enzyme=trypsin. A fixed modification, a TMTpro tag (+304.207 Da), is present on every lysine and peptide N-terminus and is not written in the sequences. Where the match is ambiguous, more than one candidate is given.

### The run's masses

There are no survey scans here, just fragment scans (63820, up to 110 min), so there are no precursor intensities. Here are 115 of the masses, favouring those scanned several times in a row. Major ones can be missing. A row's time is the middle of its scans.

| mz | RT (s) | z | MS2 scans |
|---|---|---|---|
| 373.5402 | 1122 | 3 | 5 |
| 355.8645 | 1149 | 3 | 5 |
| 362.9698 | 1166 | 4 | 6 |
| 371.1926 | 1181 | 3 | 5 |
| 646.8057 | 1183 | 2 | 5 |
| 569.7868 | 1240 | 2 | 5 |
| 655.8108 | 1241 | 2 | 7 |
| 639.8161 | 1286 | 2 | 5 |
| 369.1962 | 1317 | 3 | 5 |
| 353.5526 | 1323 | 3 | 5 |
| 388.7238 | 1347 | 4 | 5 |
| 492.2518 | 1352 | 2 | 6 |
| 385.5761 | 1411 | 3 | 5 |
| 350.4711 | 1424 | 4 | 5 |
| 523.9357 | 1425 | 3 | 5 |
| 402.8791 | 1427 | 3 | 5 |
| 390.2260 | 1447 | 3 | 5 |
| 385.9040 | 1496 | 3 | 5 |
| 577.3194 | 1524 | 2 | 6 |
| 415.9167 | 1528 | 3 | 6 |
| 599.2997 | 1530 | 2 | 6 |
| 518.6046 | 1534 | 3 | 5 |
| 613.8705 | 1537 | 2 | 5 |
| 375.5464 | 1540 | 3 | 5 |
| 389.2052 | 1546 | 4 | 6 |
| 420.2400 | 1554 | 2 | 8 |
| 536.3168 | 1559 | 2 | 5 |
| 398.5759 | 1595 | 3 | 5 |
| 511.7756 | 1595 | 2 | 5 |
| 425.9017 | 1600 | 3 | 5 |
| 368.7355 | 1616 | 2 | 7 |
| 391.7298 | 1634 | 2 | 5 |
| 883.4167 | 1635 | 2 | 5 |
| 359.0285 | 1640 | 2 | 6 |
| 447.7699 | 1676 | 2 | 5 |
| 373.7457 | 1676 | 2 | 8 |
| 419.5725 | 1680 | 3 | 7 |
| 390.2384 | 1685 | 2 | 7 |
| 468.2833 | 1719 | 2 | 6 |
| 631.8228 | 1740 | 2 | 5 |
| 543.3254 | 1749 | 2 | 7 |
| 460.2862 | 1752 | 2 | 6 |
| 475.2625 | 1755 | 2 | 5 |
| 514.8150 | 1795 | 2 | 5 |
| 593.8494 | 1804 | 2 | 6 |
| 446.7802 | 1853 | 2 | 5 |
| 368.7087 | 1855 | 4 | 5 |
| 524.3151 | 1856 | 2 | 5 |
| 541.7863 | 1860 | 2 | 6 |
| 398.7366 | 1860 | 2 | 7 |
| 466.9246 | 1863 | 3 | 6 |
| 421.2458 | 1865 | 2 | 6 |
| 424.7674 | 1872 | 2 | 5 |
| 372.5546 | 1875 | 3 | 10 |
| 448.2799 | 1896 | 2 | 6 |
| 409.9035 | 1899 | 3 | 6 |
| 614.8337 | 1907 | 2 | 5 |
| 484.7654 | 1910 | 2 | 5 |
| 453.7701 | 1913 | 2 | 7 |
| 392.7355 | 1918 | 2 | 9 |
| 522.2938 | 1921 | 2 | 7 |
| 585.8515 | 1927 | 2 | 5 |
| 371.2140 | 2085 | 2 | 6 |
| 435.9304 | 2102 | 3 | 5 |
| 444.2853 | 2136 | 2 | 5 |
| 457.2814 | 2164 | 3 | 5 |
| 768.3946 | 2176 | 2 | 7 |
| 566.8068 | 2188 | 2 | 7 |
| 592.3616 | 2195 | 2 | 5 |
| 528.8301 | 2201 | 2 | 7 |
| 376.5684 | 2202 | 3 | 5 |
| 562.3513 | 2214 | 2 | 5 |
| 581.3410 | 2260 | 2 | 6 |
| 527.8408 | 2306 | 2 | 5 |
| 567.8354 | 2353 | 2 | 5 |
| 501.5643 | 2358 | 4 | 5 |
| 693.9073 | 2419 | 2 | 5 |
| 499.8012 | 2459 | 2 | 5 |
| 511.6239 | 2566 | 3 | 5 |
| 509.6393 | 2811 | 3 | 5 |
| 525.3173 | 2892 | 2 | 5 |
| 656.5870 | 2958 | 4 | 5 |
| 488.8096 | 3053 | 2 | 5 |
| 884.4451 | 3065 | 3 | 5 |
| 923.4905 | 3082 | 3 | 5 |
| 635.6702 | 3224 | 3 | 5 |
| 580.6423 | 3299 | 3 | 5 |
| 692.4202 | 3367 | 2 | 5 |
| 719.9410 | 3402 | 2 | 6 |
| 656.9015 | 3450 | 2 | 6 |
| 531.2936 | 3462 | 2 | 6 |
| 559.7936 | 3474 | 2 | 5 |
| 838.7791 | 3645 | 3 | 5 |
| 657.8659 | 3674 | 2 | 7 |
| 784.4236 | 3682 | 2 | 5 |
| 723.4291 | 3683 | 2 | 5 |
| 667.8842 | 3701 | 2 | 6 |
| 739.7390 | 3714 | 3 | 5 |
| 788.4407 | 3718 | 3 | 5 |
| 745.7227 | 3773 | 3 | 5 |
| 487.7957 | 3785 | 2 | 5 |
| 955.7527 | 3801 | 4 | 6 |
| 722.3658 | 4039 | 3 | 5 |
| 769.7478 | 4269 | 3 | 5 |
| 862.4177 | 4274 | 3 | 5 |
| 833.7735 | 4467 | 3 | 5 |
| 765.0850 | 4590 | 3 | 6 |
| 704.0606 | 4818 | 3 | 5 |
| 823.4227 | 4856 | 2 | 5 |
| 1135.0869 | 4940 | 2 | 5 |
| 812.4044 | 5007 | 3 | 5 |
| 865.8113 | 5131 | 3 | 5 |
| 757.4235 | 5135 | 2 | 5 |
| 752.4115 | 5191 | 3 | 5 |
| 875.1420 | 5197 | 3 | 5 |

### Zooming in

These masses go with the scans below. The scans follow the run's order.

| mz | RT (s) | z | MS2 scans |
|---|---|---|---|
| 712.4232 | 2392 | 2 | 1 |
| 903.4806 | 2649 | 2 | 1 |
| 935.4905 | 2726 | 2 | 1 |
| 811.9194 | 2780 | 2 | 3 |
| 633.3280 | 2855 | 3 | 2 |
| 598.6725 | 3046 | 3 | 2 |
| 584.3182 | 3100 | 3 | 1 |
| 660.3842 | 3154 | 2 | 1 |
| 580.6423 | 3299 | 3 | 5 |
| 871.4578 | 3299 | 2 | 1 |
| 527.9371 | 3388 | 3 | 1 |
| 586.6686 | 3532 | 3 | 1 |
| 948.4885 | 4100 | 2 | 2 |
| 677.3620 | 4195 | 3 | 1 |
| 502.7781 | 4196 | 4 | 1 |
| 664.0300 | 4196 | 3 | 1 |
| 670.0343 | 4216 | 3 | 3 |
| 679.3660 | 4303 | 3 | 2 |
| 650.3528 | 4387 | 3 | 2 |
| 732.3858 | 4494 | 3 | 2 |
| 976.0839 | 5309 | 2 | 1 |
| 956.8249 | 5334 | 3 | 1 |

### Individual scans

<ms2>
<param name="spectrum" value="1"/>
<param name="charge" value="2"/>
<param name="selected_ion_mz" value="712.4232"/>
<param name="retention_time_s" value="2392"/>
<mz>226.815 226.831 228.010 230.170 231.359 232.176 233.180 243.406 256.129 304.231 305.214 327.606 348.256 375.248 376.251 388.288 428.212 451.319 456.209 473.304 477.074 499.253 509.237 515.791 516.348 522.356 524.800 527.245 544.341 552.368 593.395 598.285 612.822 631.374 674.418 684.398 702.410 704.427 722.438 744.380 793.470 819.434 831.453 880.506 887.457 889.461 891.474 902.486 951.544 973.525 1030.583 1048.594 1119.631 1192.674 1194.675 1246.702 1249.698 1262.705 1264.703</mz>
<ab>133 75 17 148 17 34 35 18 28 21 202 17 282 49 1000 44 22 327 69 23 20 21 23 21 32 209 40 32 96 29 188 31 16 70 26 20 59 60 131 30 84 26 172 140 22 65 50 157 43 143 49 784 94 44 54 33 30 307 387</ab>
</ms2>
Call: APASAEAAK
Chance of being right: 0.99
Ion assignments: 256.13 = internal-PAS; 305.21 = tag ion; 348.26 = a1; 376.25 = b1; 451.32 = y1; 456.21 = internal-PASAE; 473.30 = b2; 515.79 = y8-H2O++; 516.35 = a3; 522.36 = y2; 524.80 = y8++; 527.25 = internal-PASAEA; 544.34 = b3; 593.40 = y3; 631.37 = b4; 674.42 = a5; 684.40 = b5-H2O; 702.41 = b5; 704.43 = y4-H2O; 722.44 = y4; 793.47 = y5; 831.45 = b6; 880.51 = y6; 902.49 = b7; 951.54 = y7; 973.53 = b8; 1030.58 = y8-H2O; 1048.59 = y8

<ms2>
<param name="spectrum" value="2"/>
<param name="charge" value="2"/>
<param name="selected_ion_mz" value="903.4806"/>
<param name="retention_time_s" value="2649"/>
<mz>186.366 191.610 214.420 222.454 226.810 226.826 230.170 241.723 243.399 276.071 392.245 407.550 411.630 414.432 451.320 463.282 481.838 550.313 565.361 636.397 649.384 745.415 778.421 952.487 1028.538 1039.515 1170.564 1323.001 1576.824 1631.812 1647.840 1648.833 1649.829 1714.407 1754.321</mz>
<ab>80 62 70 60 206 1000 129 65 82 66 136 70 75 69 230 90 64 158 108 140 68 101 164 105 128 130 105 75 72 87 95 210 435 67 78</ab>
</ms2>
Call: SASVESSSMANK
Chance of being right: 0.99
Ion assignments: 392.25 = b1; 451.32 = y1; 463.28 = b2; 550.31 = b3; 565.36 = y2; 636.40 = y3; 649.38 = b4; 778.42 = b5; 952.49 = b7; 1028.54 = y7; 1039.52 = b8; 1170.56 = b9

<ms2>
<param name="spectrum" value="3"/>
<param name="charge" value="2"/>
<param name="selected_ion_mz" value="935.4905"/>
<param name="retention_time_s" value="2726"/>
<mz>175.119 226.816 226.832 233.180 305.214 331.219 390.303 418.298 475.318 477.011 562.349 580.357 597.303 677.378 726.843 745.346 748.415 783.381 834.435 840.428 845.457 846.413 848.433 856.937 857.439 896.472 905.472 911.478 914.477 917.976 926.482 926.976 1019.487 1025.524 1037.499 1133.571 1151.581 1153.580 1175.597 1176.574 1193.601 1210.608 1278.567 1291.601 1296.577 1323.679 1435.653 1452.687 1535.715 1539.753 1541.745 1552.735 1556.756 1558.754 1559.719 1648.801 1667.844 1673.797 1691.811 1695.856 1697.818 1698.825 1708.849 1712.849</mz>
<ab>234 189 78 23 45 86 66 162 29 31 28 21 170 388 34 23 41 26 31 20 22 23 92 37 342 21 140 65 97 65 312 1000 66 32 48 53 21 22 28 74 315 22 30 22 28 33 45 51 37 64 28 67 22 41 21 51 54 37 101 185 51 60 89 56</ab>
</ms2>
Call: IGSDAYNQGLSERR
Chance of being right: 0.99
Ion assignments: 175.12 = y1; 305.21 = tag ion; 331.22 = y2; 390.30 = a1; 418.30 = b1; 475.32 = b2; 562.35 = b3; 597.30 = y10++; 677.38 = b4; 726.84 = y13++; 748.42 = b5; 845.46 = y7; 848.43 = b13++; 911.48 = b6; 926.48 = precursor-H2O++; 926.98 = precursor-NH3++; 1025.52 = b7; 1153.58 = b8; 1175.60 = y10-H2O; 1176.57 = y10-NH3; 1193.60 = y10; 1210.61 = b9; 1291.60 = y11-NH3; 1323.68 = b10; 1435.65 = y13-NH3; 1452.69 = y13; 1539.75 = b12; 1695.86 = b13

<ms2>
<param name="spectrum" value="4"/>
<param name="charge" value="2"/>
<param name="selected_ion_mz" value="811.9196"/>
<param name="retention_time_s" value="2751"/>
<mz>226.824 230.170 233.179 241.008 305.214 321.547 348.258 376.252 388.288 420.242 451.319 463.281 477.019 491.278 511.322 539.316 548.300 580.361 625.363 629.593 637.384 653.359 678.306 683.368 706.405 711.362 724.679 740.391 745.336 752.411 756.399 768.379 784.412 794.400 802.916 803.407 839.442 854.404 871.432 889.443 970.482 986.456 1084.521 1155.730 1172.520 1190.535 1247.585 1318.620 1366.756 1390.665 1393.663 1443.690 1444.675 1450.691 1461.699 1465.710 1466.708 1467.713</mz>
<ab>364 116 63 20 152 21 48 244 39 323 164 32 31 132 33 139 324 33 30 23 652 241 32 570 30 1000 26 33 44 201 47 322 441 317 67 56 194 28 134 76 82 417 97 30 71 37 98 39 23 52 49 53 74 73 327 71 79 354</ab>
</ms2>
Call: AYNMSN[Deamidated]GEK
Chance of being right: 0.99
Ion assignments: 305.21 = tag ion; 348.26 = a1; 376.25 = b1; 451.32 = y1; 511.32 = a2; 539.32 = b2; 580.36 = y2; 625.36 = a3; 637.38 = y3; 653.36 = b3; 752.41 = y4; 802.92 = precursor-H2O++; 803.41 = precursor-NH3++; 839.44 = y5; 854.40 = b5-NH3; 871.43 = b5; 970.48 = y6; 986.46 = b6; 1084.52 = y7; 1172.52 = b8; 1247.59 = y8

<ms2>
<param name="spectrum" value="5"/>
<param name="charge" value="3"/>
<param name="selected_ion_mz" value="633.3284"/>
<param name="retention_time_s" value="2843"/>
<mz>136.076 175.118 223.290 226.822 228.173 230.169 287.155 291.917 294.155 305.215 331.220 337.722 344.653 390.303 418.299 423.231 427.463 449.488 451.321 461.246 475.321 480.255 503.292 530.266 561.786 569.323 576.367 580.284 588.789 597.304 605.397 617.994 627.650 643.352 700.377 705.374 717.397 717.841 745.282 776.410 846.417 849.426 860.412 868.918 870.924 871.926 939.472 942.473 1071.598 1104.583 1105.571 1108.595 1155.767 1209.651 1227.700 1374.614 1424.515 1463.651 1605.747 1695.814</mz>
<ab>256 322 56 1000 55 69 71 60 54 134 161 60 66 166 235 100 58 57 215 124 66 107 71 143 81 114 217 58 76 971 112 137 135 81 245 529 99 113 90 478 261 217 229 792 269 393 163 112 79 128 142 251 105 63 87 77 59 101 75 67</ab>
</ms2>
Compared with scan 3, this peptide measures about 28.00 Da heavier. The peaks in common include scan 3's b1, b2, y1, y2 and y10++. Shifted by that mass: scan 3's b4 to 705.37, b5 to 776.41, b6 to 939.47.
Call: IGS[Formyl]DAYNQGLSERR
Chance of being right: 0.90
Ion assignments: 136.08 = Y immonium; 175.12 = y1; 305.22 = tag ion; 331.22 = y2; 390.30 = a1; 418.30 = b1; 423.23 = y7++; 475.32 = b2; 480.26 = y8++; 530.27 = y4-NH3; 561.79 = y9++; 588.79 = y10-NH3++; 597.30 = y10++; 627.65 = precursor-NH3+++; 643.35 = y5-NH3; 700.38 = y6-NH3; 705.37 = b4; 717.40 = y6; 776.41 = b5; 939.47 = b6; 942.47 = y8-NH3; 1463.65 = y13-NH3

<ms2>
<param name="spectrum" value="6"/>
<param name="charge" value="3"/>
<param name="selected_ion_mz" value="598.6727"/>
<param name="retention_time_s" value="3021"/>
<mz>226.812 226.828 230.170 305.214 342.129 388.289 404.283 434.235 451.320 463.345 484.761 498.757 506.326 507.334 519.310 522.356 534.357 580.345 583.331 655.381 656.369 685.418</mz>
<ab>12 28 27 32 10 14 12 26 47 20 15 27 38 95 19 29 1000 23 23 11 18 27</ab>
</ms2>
Call: VN[Deamidated]HPNELYAK
Chance of being right: 0.90
Ion assignments: 305.21 = tag ion; 404.28 = b1; 434.24 = b5++; 451.32 = y1; 498.76 = b6++; 519.31 = b2; 522.36 = y2; 656.37 = b3; 685.42 = y3

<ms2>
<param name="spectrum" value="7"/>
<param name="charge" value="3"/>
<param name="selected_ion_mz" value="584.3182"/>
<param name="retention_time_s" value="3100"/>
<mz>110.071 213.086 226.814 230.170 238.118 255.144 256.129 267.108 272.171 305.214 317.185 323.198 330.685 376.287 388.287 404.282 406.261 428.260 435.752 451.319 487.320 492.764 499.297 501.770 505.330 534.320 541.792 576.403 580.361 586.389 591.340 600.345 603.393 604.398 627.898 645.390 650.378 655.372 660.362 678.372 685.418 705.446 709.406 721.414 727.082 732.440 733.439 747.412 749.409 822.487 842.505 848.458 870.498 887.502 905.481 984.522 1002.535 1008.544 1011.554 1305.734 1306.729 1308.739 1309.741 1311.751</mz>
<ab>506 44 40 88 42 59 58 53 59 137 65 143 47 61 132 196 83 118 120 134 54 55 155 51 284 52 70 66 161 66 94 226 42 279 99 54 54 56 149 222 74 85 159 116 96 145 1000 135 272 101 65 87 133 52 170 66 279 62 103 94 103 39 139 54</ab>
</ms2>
Call: TQGSAPGTFTAGVPR
Chance of being right: 0.99
Ion assignments: 238.12 = internal-SAP-H2O; 255.14 = y2-NH3; 256.13 = internal-SAP; 272.17 = y2; 305.21 = tag ion; 406.26 = b1; 428.26 = y4; 492.76 = y10-H2O++; 499.30 = y5; 501.77 = y10++; 534.32 = b2; 591.34 = b3; 600.35 = y6; 650.38 = a4; 660.36 = b4-H2O; 678.37 = b4; 721.41 = a5; 747.41 = y7; 749.41 = b5; 848.46 = y8; 905.48 = y9; 984.52 = y10-H2O; 1002.54 = y10
Likely interfering peptide: VTVEHPDKLEEK, 4+, precursor 584.85. Ions: 451.32 = y1; 505.33 = b2; 580.36 = y2; 604.40 = b3; 709.41 = y3; 733.44 = b4; 822.49 = y4; 870.50 = b5

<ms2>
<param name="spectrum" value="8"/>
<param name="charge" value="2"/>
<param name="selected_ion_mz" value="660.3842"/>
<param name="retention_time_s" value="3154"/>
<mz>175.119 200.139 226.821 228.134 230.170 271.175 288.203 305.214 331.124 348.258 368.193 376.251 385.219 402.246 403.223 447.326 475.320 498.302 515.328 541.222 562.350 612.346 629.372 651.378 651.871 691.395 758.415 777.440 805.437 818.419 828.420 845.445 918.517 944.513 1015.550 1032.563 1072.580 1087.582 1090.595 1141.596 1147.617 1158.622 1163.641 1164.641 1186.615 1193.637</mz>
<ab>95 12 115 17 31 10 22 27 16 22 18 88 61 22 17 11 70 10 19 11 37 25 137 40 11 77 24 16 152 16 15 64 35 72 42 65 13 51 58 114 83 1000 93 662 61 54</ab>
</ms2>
Call: AVSENLNLR
Chance of being right: 0.99
Ion assignments: 175.12 = y1; 271.18 = y2-NH3; 288.20 = y2; 305.21 = tag ion; 331.12 = internal-SEN; 348.26 = a1; 376.25 = b1; 385.22 = y3-NH3; 402.25 = y3; 447.33 = a2; 475.32 = b2; 498.30 = y4-NH3; 515.33 = y4; 562.35 = b3; 612.35 = y5-NH3; 629.37 = y5; 651.38 = precursor-H2O++; 651.87 = precursor-NH3++; 691.40 = b4; 758.42 = y6; 777.44 = a5; 805.44 = b5; 828.42 = y7-NH3; 845.45 = y7; 918.52 = b6; 944.51 = y8; 1032.56 = b7

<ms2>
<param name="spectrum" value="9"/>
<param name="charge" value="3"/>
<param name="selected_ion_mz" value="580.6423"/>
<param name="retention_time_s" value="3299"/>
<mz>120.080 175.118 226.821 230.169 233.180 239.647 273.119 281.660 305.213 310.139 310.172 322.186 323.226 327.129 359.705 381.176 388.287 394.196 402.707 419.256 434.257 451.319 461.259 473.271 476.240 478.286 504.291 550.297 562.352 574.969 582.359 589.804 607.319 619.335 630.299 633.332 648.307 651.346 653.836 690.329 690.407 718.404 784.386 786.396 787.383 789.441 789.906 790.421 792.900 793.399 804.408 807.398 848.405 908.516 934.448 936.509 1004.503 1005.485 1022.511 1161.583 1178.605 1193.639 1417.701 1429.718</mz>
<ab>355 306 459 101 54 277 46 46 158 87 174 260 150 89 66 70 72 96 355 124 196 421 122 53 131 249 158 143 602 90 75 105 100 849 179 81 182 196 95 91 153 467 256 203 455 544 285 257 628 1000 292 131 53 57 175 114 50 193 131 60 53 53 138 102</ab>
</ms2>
Call: Q[Deamidated]QGVAFPNDFRR
Chance of being right: 0.98
Ion assignments: 120.08 = F immonium; 175.12 = y1; 239.65 = y3++; 305.21 = tag ion; 327.13 = internal-PND; 394.20 = y6-NH3++; 402.71 = y6++; 434.26 = b1; 461.26 = y3-NH3; 476.24 = y7++; 478.29 = y3; 574.97 = precursor-NH3+++; 589.80 = y10++; 619.34 = b3; 630.30 = internal-PNDFR; 653.84 = y11++; 690.33 = y5-NH3; 690.41 = a4; 718.40 = b4; 786.40 = y6-H2O; 787.38 = y6-NH3; 789.44 = b5; 804.41 = y6; 908.52 = a6; 934.45 = y7-NH3; 936.51 = b6; 1004.50 = y8-H2O; 1005.49 = y8-NH3; 1022.51 = y8; 1161.58 = y10-NH3; 1178.61 = y10

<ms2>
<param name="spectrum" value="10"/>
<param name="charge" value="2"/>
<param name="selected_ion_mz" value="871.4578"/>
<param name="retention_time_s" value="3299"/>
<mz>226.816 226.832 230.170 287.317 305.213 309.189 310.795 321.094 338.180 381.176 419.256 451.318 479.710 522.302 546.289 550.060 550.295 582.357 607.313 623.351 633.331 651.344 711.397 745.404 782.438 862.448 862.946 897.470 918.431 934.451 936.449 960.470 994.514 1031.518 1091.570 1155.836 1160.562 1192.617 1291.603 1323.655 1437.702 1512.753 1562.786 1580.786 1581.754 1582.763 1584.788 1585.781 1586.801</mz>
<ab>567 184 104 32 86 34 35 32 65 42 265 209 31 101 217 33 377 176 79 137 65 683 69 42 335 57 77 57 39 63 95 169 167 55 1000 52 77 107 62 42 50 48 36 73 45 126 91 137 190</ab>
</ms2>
Call: NMTPPDAEMK
Chance of being right: 0.99
Ion assignments: 305.21 = tag ion; 381.18 = internal-PPDA; 419.26 = b1; 451.32 = y1; 522.30 = a2; 546.29 = y7++; 550.30 = b2; 582.36 = y2; 623.35 = a3; 633.33 = b3-H2O; 651.34 = b3; 711.40 = y3; 782.44 = y4; 862.45 = precursor-H2O++; 862.95 = precursor-NH3++; 897.47 = y5; 960.47 = b6; 994.51 = y6; 1031.52 = b7; 1091.57 = y7; 1160.56 = b8; 1192.62 = y8; 1291.60 = b9; 1323.66 = y9

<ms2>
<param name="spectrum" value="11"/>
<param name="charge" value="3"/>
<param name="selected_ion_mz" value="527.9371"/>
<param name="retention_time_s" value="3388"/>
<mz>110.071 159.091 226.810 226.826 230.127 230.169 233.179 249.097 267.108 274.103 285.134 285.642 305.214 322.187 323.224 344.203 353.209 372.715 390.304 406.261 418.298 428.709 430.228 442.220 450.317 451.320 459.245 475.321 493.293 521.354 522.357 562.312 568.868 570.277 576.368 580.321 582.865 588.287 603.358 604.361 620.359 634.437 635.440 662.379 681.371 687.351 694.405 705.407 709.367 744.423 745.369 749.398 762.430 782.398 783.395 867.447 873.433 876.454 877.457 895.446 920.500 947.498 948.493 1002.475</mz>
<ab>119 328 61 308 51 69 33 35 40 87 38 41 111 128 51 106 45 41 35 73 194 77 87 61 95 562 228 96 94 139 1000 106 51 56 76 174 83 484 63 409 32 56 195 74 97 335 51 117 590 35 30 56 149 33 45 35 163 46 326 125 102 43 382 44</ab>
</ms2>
Call: TSSEWVEHFR
Chance of being right: 0.99
Ion assignments: 110.07 = H immonium; 159.09 = W immonium; 230.13 = y3++; 285.64 = y4-H2O++; 305.21 = tag ion; 322.19 = y2; 406.26 = b1; 428.71 = y6-NH3++; 442.22 = y3-NH3; 459.25 = y3; 493.29 = b2; 562.31 = b3-H2O; 570.28 = y4-H2O; 580.32 = b3; 588.29 = y4; 681.37 = a4; 687.35 = y5; 709.37 = b4; 867.45 = a5; 873.43 = y6; 895.45 = b5; 1002.48 = y7

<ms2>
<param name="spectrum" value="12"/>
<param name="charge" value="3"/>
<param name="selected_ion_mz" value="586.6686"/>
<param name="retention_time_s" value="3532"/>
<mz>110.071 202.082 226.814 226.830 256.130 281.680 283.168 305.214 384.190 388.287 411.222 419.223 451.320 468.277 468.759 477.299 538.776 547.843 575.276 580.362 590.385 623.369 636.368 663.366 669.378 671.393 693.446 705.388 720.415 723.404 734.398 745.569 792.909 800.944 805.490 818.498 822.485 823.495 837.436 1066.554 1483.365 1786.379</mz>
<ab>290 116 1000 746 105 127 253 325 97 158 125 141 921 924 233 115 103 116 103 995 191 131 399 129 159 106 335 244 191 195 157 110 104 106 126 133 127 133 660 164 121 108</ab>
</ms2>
Call: YPASNVEIEK
Chance of being right: 0.99
Ion assignments: 202.08 = internal-SN; 256.13 = internal-PAS; 281.68 = y2-H2O++; 305.21 = tag ion; 451.32 = y1; 468.28 = b1; 580.36 = y2; 636.37 = b3; 693.45 = y3; 705.39 = b4-H2O; 723.40 = b4; 822.49 = y4; 823.50 = y4 isotope; 837.44 = b5

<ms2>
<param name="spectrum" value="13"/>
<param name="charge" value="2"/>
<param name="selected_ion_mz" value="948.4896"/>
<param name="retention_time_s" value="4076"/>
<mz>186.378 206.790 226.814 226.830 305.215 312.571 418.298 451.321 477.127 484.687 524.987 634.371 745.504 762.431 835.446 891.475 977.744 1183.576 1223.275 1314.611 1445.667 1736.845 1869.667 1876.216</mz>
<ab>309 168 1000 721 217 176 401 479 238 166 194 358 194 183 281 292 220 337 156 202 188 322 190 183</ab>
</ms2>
Call: LTDQEYEMMK
Chance of being right: 0.99
Ion assignments: 305.22 = tag ion; 418.30 = b1; 451.32 = y1; 634.37 = b3; 762.43 = b4; 891.48 = b5; 1183.58 = b7; 1314.61 = b8; 1445.67 = b9

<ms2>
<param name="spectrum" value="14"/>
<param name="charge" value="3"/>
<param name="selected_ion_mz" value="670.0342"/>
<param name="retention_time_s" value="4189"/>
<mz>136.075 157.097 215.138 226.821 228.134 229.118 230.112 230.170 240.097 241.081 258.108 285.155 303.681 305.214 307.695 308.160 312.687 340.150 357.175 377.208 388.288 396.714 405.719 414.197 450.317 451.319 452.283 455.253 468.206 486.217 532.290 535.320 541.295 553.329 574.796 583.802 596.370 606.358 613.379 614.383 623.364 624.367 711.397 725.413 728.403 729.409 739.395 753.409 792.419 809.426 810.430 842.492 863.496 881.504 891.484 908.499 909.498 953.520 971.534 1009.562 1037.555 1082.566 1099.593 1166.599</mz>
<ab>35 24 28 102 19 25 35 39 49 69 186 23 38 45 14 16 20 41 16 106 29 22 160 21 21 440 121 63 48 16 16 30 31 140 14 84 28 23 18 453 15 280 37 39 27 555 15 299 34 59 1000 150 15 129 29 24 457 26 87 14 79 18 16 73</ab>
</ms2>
Call: FTAEGVQEIDYK
Chance of being right: 0.99
Ion assignments: 136.08 = Y immonium; 157.10 = internal-GV; 228.13 = internal-VQ; 229.12 = internal-ID; 230.11 = internal-QE-CO; 240.10 = internal-QE-H2O; 258.11 = internal-QE; 285.16 = internal-GVQ; 305.21 = tag ion; 307.70 = y2++; 357.18 = internal-VQE; 414.20 = internal-EGVQ; 451.32 = y1; 452.28 = b1; 486.22 = internal-QEID; 535.32 = b2-H2O; 541.30 = y6-H2O++; 553.33 = b2; 596.37 = a3; 606.36 = b3-H2O; 614.38 = y2; 624.37 = b3; 711.40 = y3-H2O; 725.41 = a4; 729.41 = y3; 753.41 = b4; 792.42 = b5-H2O; 810.43 = b5; 842.49 = y4; 881.50 = a6; 891.48 = b6-H2O; 909.50 = b6; 953.52 = y5-H2O; 971.53 = y5; 1009.56 = a7; 1037.56 = b7; 1082.57 = y6-NH3; 1099.59 = y6; 1166.60 = b8

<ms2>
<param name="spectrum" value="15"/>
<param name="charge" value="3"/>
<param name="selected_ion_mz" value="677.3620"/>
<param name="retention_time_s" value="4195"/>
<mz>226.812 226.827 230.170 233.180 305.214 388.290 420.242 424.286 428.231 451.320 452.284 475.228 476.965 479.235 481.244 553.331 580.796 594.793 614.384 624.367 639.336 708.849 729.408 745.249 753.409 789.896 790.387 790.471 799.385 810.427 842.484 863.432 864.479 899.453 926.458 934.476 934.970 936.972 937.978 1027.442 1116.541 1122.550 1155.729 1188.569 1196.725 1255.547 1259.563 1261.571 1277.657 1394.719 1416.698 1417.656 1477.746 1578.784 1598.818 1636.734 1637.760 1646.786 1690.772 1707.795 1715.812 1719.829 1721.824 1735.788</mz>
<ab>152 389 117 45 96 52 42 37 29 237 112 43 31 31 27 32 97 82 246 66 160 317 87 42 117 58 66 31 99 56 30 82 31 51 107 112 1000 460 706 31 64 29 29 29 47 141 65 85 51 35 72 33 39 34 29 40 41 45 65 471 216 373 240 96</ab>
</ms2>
Relative to scan 14, the neutral mass is about 21.98 Da heavier. The peaks in common include that scan's b2, b3, b4, b5, y1, y2, y3 and y4. Shifted by that mass: scan 14's b8 to 1188.57.
Call: FTAEGVQEIDYK with a sodium ion in place of a proton (+21.982 Da); the site is not settled
Chance of being right: 0.90
Ion assignments: 305.21 = tag ion; 424.29 = a1; 451.32 = y1; 452.28 = b1; 553.33 = b2; 614.38 = y2; 624.37 = b3; 639.34 = y8++; 729.41 = y3; 753.41 = b4; 789.90 = y11++; 810.43 = b5; 842.48 = y4; 1188.57 = b8; 1277.66 = y8; 1416.70 = b10; 1477.75 = y10; 1578.78 = y11

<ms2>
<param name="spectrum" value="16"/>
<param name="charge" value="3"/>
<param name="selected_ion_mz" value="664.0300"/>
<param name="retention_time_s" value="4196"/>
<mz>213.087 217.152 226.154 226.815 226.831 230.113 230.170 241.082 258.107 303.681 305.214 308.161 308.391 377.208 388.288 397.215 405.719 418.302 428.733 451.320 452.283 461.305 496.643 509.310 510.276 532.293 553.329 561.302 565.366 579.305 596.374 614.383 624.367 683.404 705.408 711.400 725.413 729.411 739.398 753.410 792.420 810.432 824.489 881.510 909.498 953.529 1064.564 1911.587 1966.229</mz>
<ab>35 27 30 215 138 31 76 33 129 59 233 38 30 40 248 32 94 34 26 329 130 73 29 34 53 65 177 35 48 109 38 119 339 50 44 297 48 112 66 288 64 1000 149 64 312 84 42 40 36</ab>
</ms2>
Compared with scan 14, this peptide measures about 18.01 Da lighter. Recurring here: that scan's b1, b2, b3, b4, b5, b6, y1 and y2. Moved by the same mass: that scan's y3 to 711.40, y4 to 824.49, y5 to 953.53.
Call: FTAEGVQEID[Dehydrated]YK
Chance of being right: 0.85
Ion assignments: 230.11 = internal-QE-CO; 258.11 = internal-QE; 305.21 = tag ion; 451.32 = y1; 452.28 = b1; 532.29 = y6-H2O++; 553.33 = b2; 596.37 = a3; 614.38 = y2; 624.37 = b3; 711.40 = y3; 725.41 = a4; 753.41 = b4; 792.42 = b5-H2O; 810.43 = b5; 824.49 = y4; 881.51 = a6; 909.50 = b6; 953.53 = y5; 1064.56 = y6-NH3

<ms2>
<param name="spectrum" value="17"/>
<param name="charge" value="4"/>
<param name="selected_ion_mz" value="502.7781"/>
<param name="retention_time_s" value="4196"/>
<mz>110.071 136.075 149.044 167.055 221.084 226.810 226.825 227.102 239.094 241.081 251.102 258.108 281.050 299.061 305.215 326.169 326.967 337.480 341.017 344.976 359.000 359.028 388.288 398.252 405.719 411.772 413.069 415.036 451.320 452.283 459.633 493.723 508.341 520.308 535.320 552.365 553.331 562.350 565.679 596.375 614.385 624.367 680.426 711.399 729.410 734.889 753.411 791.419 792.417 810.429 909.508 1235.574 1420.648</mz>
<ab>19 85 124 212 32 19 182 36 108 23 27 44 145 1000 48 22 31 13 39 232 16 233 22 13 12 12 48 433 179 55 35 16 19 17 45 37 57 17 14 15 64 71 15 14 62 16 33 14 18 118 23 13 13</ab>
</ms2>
The same neutral mass as scan 14, in a different charge state and at about the same time. Recurring here: that scan's b2, b3, b4, b5, b6, y1, y2 and y3.
Call: FTAEGVQEIDYK
Chance of being right: 0.99
Ion assignments: 136.08 = Y immonium; 305.22 = tag ion; 451.32 = y1; 452.28 = b1; 535.32 = b2-H2O; 553.33 = b2; 596.38 = a3; 614.39 = y2; 624.37 = b3; 711.40 = y3-H2O; 729.41 = y3; 753.41 = b4; 792.42 = b5-H2O; 810.43 = b5; 909.51 = b6

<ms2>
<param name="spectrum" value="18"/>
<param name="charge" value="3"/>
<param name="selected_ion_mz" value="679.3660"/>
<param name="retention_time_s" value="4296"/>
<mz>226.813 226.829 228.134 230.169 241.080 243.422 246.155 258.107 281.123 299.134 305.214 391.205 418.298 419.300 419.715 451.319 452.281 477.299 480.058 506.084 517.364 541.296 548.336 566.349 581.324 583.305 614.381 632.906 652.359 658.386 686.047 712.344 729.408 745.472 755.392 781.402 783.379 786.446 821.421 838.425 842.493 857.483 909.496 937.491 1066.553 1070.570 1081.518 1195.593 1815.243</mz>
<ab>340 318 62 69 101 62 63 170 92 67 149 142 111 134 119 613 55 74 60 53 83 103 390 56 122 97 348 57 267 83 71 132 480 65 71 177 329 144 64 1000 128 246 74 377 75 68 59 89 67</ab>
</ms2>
Relative to scan 17, the neutral mass is about 27.99 Da heavier. Recurring here: that scan's b1, y1, y2 and y3. Shifted by that mass: that scan's b2 to 581.32, b3 to 652.36, b4 to 781.40, b5 to 838.43, b6 to 937.49.
Call: FT[Formyl]AEGVQEIDYK
Chance of being right: 0.90
Ion assignments: 228.13 = internal-VQ; 258.11 = internal-QE; 305.21 = tag ion; 451.32 = y1; 452.28 = b1; 541.30 = y6-H2O++; 581.32 = b2; 614.38 = y2; 652.36 = b3; 729.41 = y3; 781.40 = b4; 838.43 = b5; 842.49 = y4; 909.50 = a6; 937.49 = b6

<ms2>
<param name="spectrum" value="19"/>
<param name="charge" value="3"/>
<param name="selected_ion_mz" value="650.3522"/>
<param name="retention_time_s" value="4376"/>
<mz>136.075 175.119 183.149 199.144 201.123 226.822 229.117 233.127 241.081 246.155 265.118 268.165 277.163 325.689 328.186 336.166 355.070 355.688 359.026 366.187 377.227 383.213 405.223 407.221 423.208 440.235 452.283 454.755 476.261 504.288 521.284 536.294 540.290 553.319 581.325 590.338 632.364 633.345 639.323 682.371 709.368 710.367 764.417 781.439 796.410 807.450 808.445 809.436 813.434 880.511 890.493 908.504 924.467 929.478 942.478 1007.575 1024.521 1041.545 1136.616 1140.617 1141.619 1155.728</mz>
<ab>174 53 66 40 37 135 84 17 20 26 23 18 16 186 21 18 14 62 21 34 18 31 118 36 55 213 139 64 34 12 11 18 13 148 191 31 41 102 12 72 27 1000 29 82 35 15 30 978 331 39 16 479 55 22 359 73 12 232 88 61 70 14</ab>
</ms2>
Call: FEEVVVEYPIGHAR
Chance of being right: 0.99
Ion assignments: 136.08 = Y immonium; 175.12 = y1; 199.14 = internal-VV; 201.12 = internal-EV-CO; 229.12 = internal-EV; 246.16 = y2; 268.17 = internal-PIG; 277.16 = y5++; 325.69 = y6++; 328.19 = internal-EVV; 366.19 = y3-NH3; 383.21 = y3; 405.22 = internal-PIGH; 407.22 = y7++; 423.21 = y4-NH3; 440.24 = y4; 452.28 = b1; 476.26 = internal-PIGHA; 536.29 = y5-NH3; 553.32 = y5; 581.33 = b2; 633.35 = y6-NH3; 682.37 = a3; 710.37 = b3; 781.44 = a4; 796.41 = y7-NH3; 809.44 = b4; 813.43 = y7; 880.51 = a5; 890.49 = b5-H2O; 908.50 = b5; 924.47 = y8-H2O; 942.48 = y8; 1007.58 = b6; 1024.52 = y9-NH3; 1041.55 = y9; 1136.62 = b7; 1140.62 = y10; 1141.62 = y10 isotope

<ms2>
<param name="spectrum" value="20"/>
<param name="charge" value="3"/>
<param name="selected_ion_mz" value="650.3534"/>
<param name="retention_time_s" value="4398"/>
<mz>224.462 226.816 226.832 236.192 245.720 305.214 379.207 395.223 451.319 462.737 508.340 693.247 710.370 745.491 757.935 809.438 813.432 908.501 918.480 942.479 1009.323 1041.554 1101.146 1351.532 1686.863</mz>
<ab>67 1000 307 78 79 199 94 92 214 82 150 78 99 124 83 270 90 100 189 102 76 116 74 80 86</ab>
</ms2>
The same precursor as scan 19 and at about the same time. Recurring here: scan 19's b3, b4, b5, y7, y8 and y9.
Call: FEEVVVEYPIGHAR
Chance of being right: 0.90
Ion assignments: 305.21 = tag ion; 379.21 = internal-IGHA; 462.74 = y8-H2O++; 710.37 = b3; 809.44 = b4; 813.43 = y7; 908.50 = b5; 942.48 = y8; 1041.55 = y9

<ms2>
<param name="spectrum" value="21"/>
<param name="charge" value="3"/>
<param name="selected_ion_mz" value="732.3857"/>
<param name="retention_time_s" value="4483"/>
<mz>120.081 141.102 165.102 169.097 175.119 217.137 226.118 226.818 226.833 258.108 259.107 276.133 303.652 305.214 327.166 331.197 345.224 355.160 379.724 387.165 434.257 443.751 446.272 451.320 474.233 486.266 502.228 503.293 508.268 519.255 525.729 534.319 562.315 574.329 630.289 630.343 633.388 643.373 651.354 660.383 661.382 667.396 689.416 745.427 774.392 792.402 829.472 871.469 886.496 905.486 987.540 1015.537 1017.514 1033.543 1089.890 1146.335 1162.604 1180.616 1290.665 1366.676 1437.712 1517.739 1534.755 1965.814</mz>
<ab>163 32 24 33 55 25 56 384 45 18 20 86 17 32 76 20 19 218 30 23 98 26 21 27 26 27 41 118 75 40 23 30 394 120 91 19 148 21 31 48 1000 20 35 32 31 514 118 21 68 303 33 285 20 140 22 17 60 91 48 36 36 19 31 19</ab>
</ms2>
Call: EQVPAGEFQIMSAGTGIR
Chance of being right: 0.99
Ion assignments: 120.08 = F immonium; 141.10 = internal-PA-CO; 169.10 = internal-PA; 175.12 = y1; 226.12 = internal-PAG; 258.11 = internal-AGE; 276.13 = internal-FQ; 305.21 = tag ion; 345.22 = y3; 355.16 = internal-PAGE; 434.26 = b1; 446.27 = y4; 486.27 = y5-NH3; 502.23 = internal-PAGEF; 503.29 = y5; 508.27 = y10-H2O++; 534.32 = a2; 562.32 = b2; 574.33 = y6; 630.29 = internal-PAGEFQ; 633.39 = a3; 643.37 = b3-H2O; 661.38 = b3; 774.39 = y8-H2O; 792.40 = y8; 829.47 = b5; 886.50 = b6; 905.49 = y9; 987.54 = a7; 1015.54 = b7; 1033.54 = y10; 1162.60 = b8; 1180.62 = y11; 1290.67 = b9; 1366.68 = y13; 1437.71 = y14; 1534.76 = y15

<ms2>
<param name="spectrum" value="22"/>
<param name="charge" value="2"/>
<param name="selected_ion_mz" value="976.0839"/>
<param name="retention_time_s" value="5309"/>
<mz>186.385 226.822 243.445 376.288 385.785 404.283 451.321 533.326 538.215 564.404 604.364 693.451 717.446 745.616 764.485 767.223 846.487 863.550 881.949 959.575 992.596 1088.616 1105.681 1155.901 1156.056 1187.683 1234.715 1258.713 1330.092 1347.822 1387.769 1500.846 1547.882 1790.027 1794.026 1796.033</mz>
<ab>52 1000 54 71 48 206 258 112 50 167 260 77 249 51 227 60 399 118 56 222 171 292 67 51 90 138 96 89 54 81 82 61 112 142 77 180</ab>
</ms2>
Call: VEALEIEVAELK
Chance of being right: 0.99
Ion assignments: 376.29 = a1; 404.28 = b1; 451.32 = y1; 533.33 = b2; 564.40 = y2; 604.36 = b3; 693.45 = y3; 717.45 = b4; 764.49 = y4; 846.49 = b5; 863.55 = y5; 959.58 = b6; 992.60 = y6; 1088.62 = b7; 1105.68 = y7; 1187.68 = b8; 1234.72 = y8; 1258.71 = b9; 1347.82 = y9; 1387.77 = b10; 1500.85 = b11; 1547.88 = y11

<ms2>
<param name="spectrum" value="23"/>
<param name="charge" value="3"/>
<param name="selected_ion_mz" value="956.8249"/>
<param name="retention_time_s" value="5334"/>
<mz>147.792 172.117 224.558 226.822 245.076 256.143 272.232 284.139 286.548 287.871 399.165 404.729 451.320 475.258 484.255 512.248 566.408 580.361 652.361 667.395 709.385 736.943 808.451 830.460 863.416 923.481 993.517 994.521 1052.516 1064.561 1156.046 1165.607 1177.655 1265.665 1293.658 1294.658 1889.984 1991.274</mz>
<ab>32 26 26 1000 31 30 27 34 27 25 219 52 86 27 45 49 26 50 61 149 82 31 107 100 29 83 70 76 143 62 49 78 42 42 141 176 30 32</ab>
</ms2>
Call: AEFGVDELQPWDIAYYSEK
Chance of being right: 0.99
Ion assignments: 399.17 = internal-PWD; 451.32 = y1; 512.25 = internal-PWDI; 580.36 = y2; 652.36 = b3; 667.40 = y3; 709.39 = b4; 808.45 = b5; 830.46 = y4; 923.48 = b6; 993.52 = y5; 994.52 = y5 isotope; 1052.52 = b7; 1064.56 = y6; 1165.61 = b8; 1177.66 = y7; 1265.67 = a9; 1293.66 = b9; 1294.66 = b9 isotope

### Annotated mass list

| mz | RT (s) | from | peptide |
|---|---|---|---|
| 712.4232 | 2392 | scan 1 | APASAEAAK |
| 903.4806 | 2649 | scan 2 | SASVESSSMANK |
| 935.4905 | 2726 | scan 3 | IGSDAYNQGLSERR |
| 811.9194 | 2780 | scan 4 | AYNMSN[Deamidated]GEK |
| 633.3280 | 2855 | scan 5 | IGS[Formyl]DAYNQGLSERR |
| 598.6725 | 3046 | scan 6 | VN[Deamidated]HPNELYAK |
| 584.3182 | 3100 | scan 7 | TQGSAPGTFTAGVPR |
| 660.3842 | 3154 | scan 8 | AVSENLNLR |
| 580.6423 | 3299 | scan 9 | Q[Deamidated]QGVAFPNDFRR |
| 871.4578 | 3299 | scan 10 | NMTPPDAEMK |
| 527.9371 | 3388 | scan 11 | TSSEWVEHFR |
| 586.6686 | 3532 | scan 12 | YPASNVEIEK |
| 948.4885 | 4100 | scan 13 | LTDQEYEMMK |
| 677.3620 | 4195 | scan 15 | FTAEGVQEIDYK plus a sodium ion in place of a proton (+21.982 Da), site not determined |
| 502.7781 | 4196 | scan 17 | FTAEGVQEIDYK |
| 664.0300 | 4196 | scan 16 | FTAEGVQEID[Dehydrated]YK |
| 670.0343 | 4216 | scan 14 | FTAEGVQEIDYK |
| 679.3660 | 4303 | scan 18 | FT[Formyl]AEGVQEIDYK |
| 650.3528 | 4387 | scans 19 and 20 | FEEVVVEYPIGHAR |
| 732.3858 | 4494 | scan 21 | EQVPAGEFQIMSAGTGIR |
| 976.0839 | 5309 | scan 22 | VEALEIEVAELK |
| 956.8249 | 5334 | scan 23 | AEFGVDELQPWDIAYYSEK |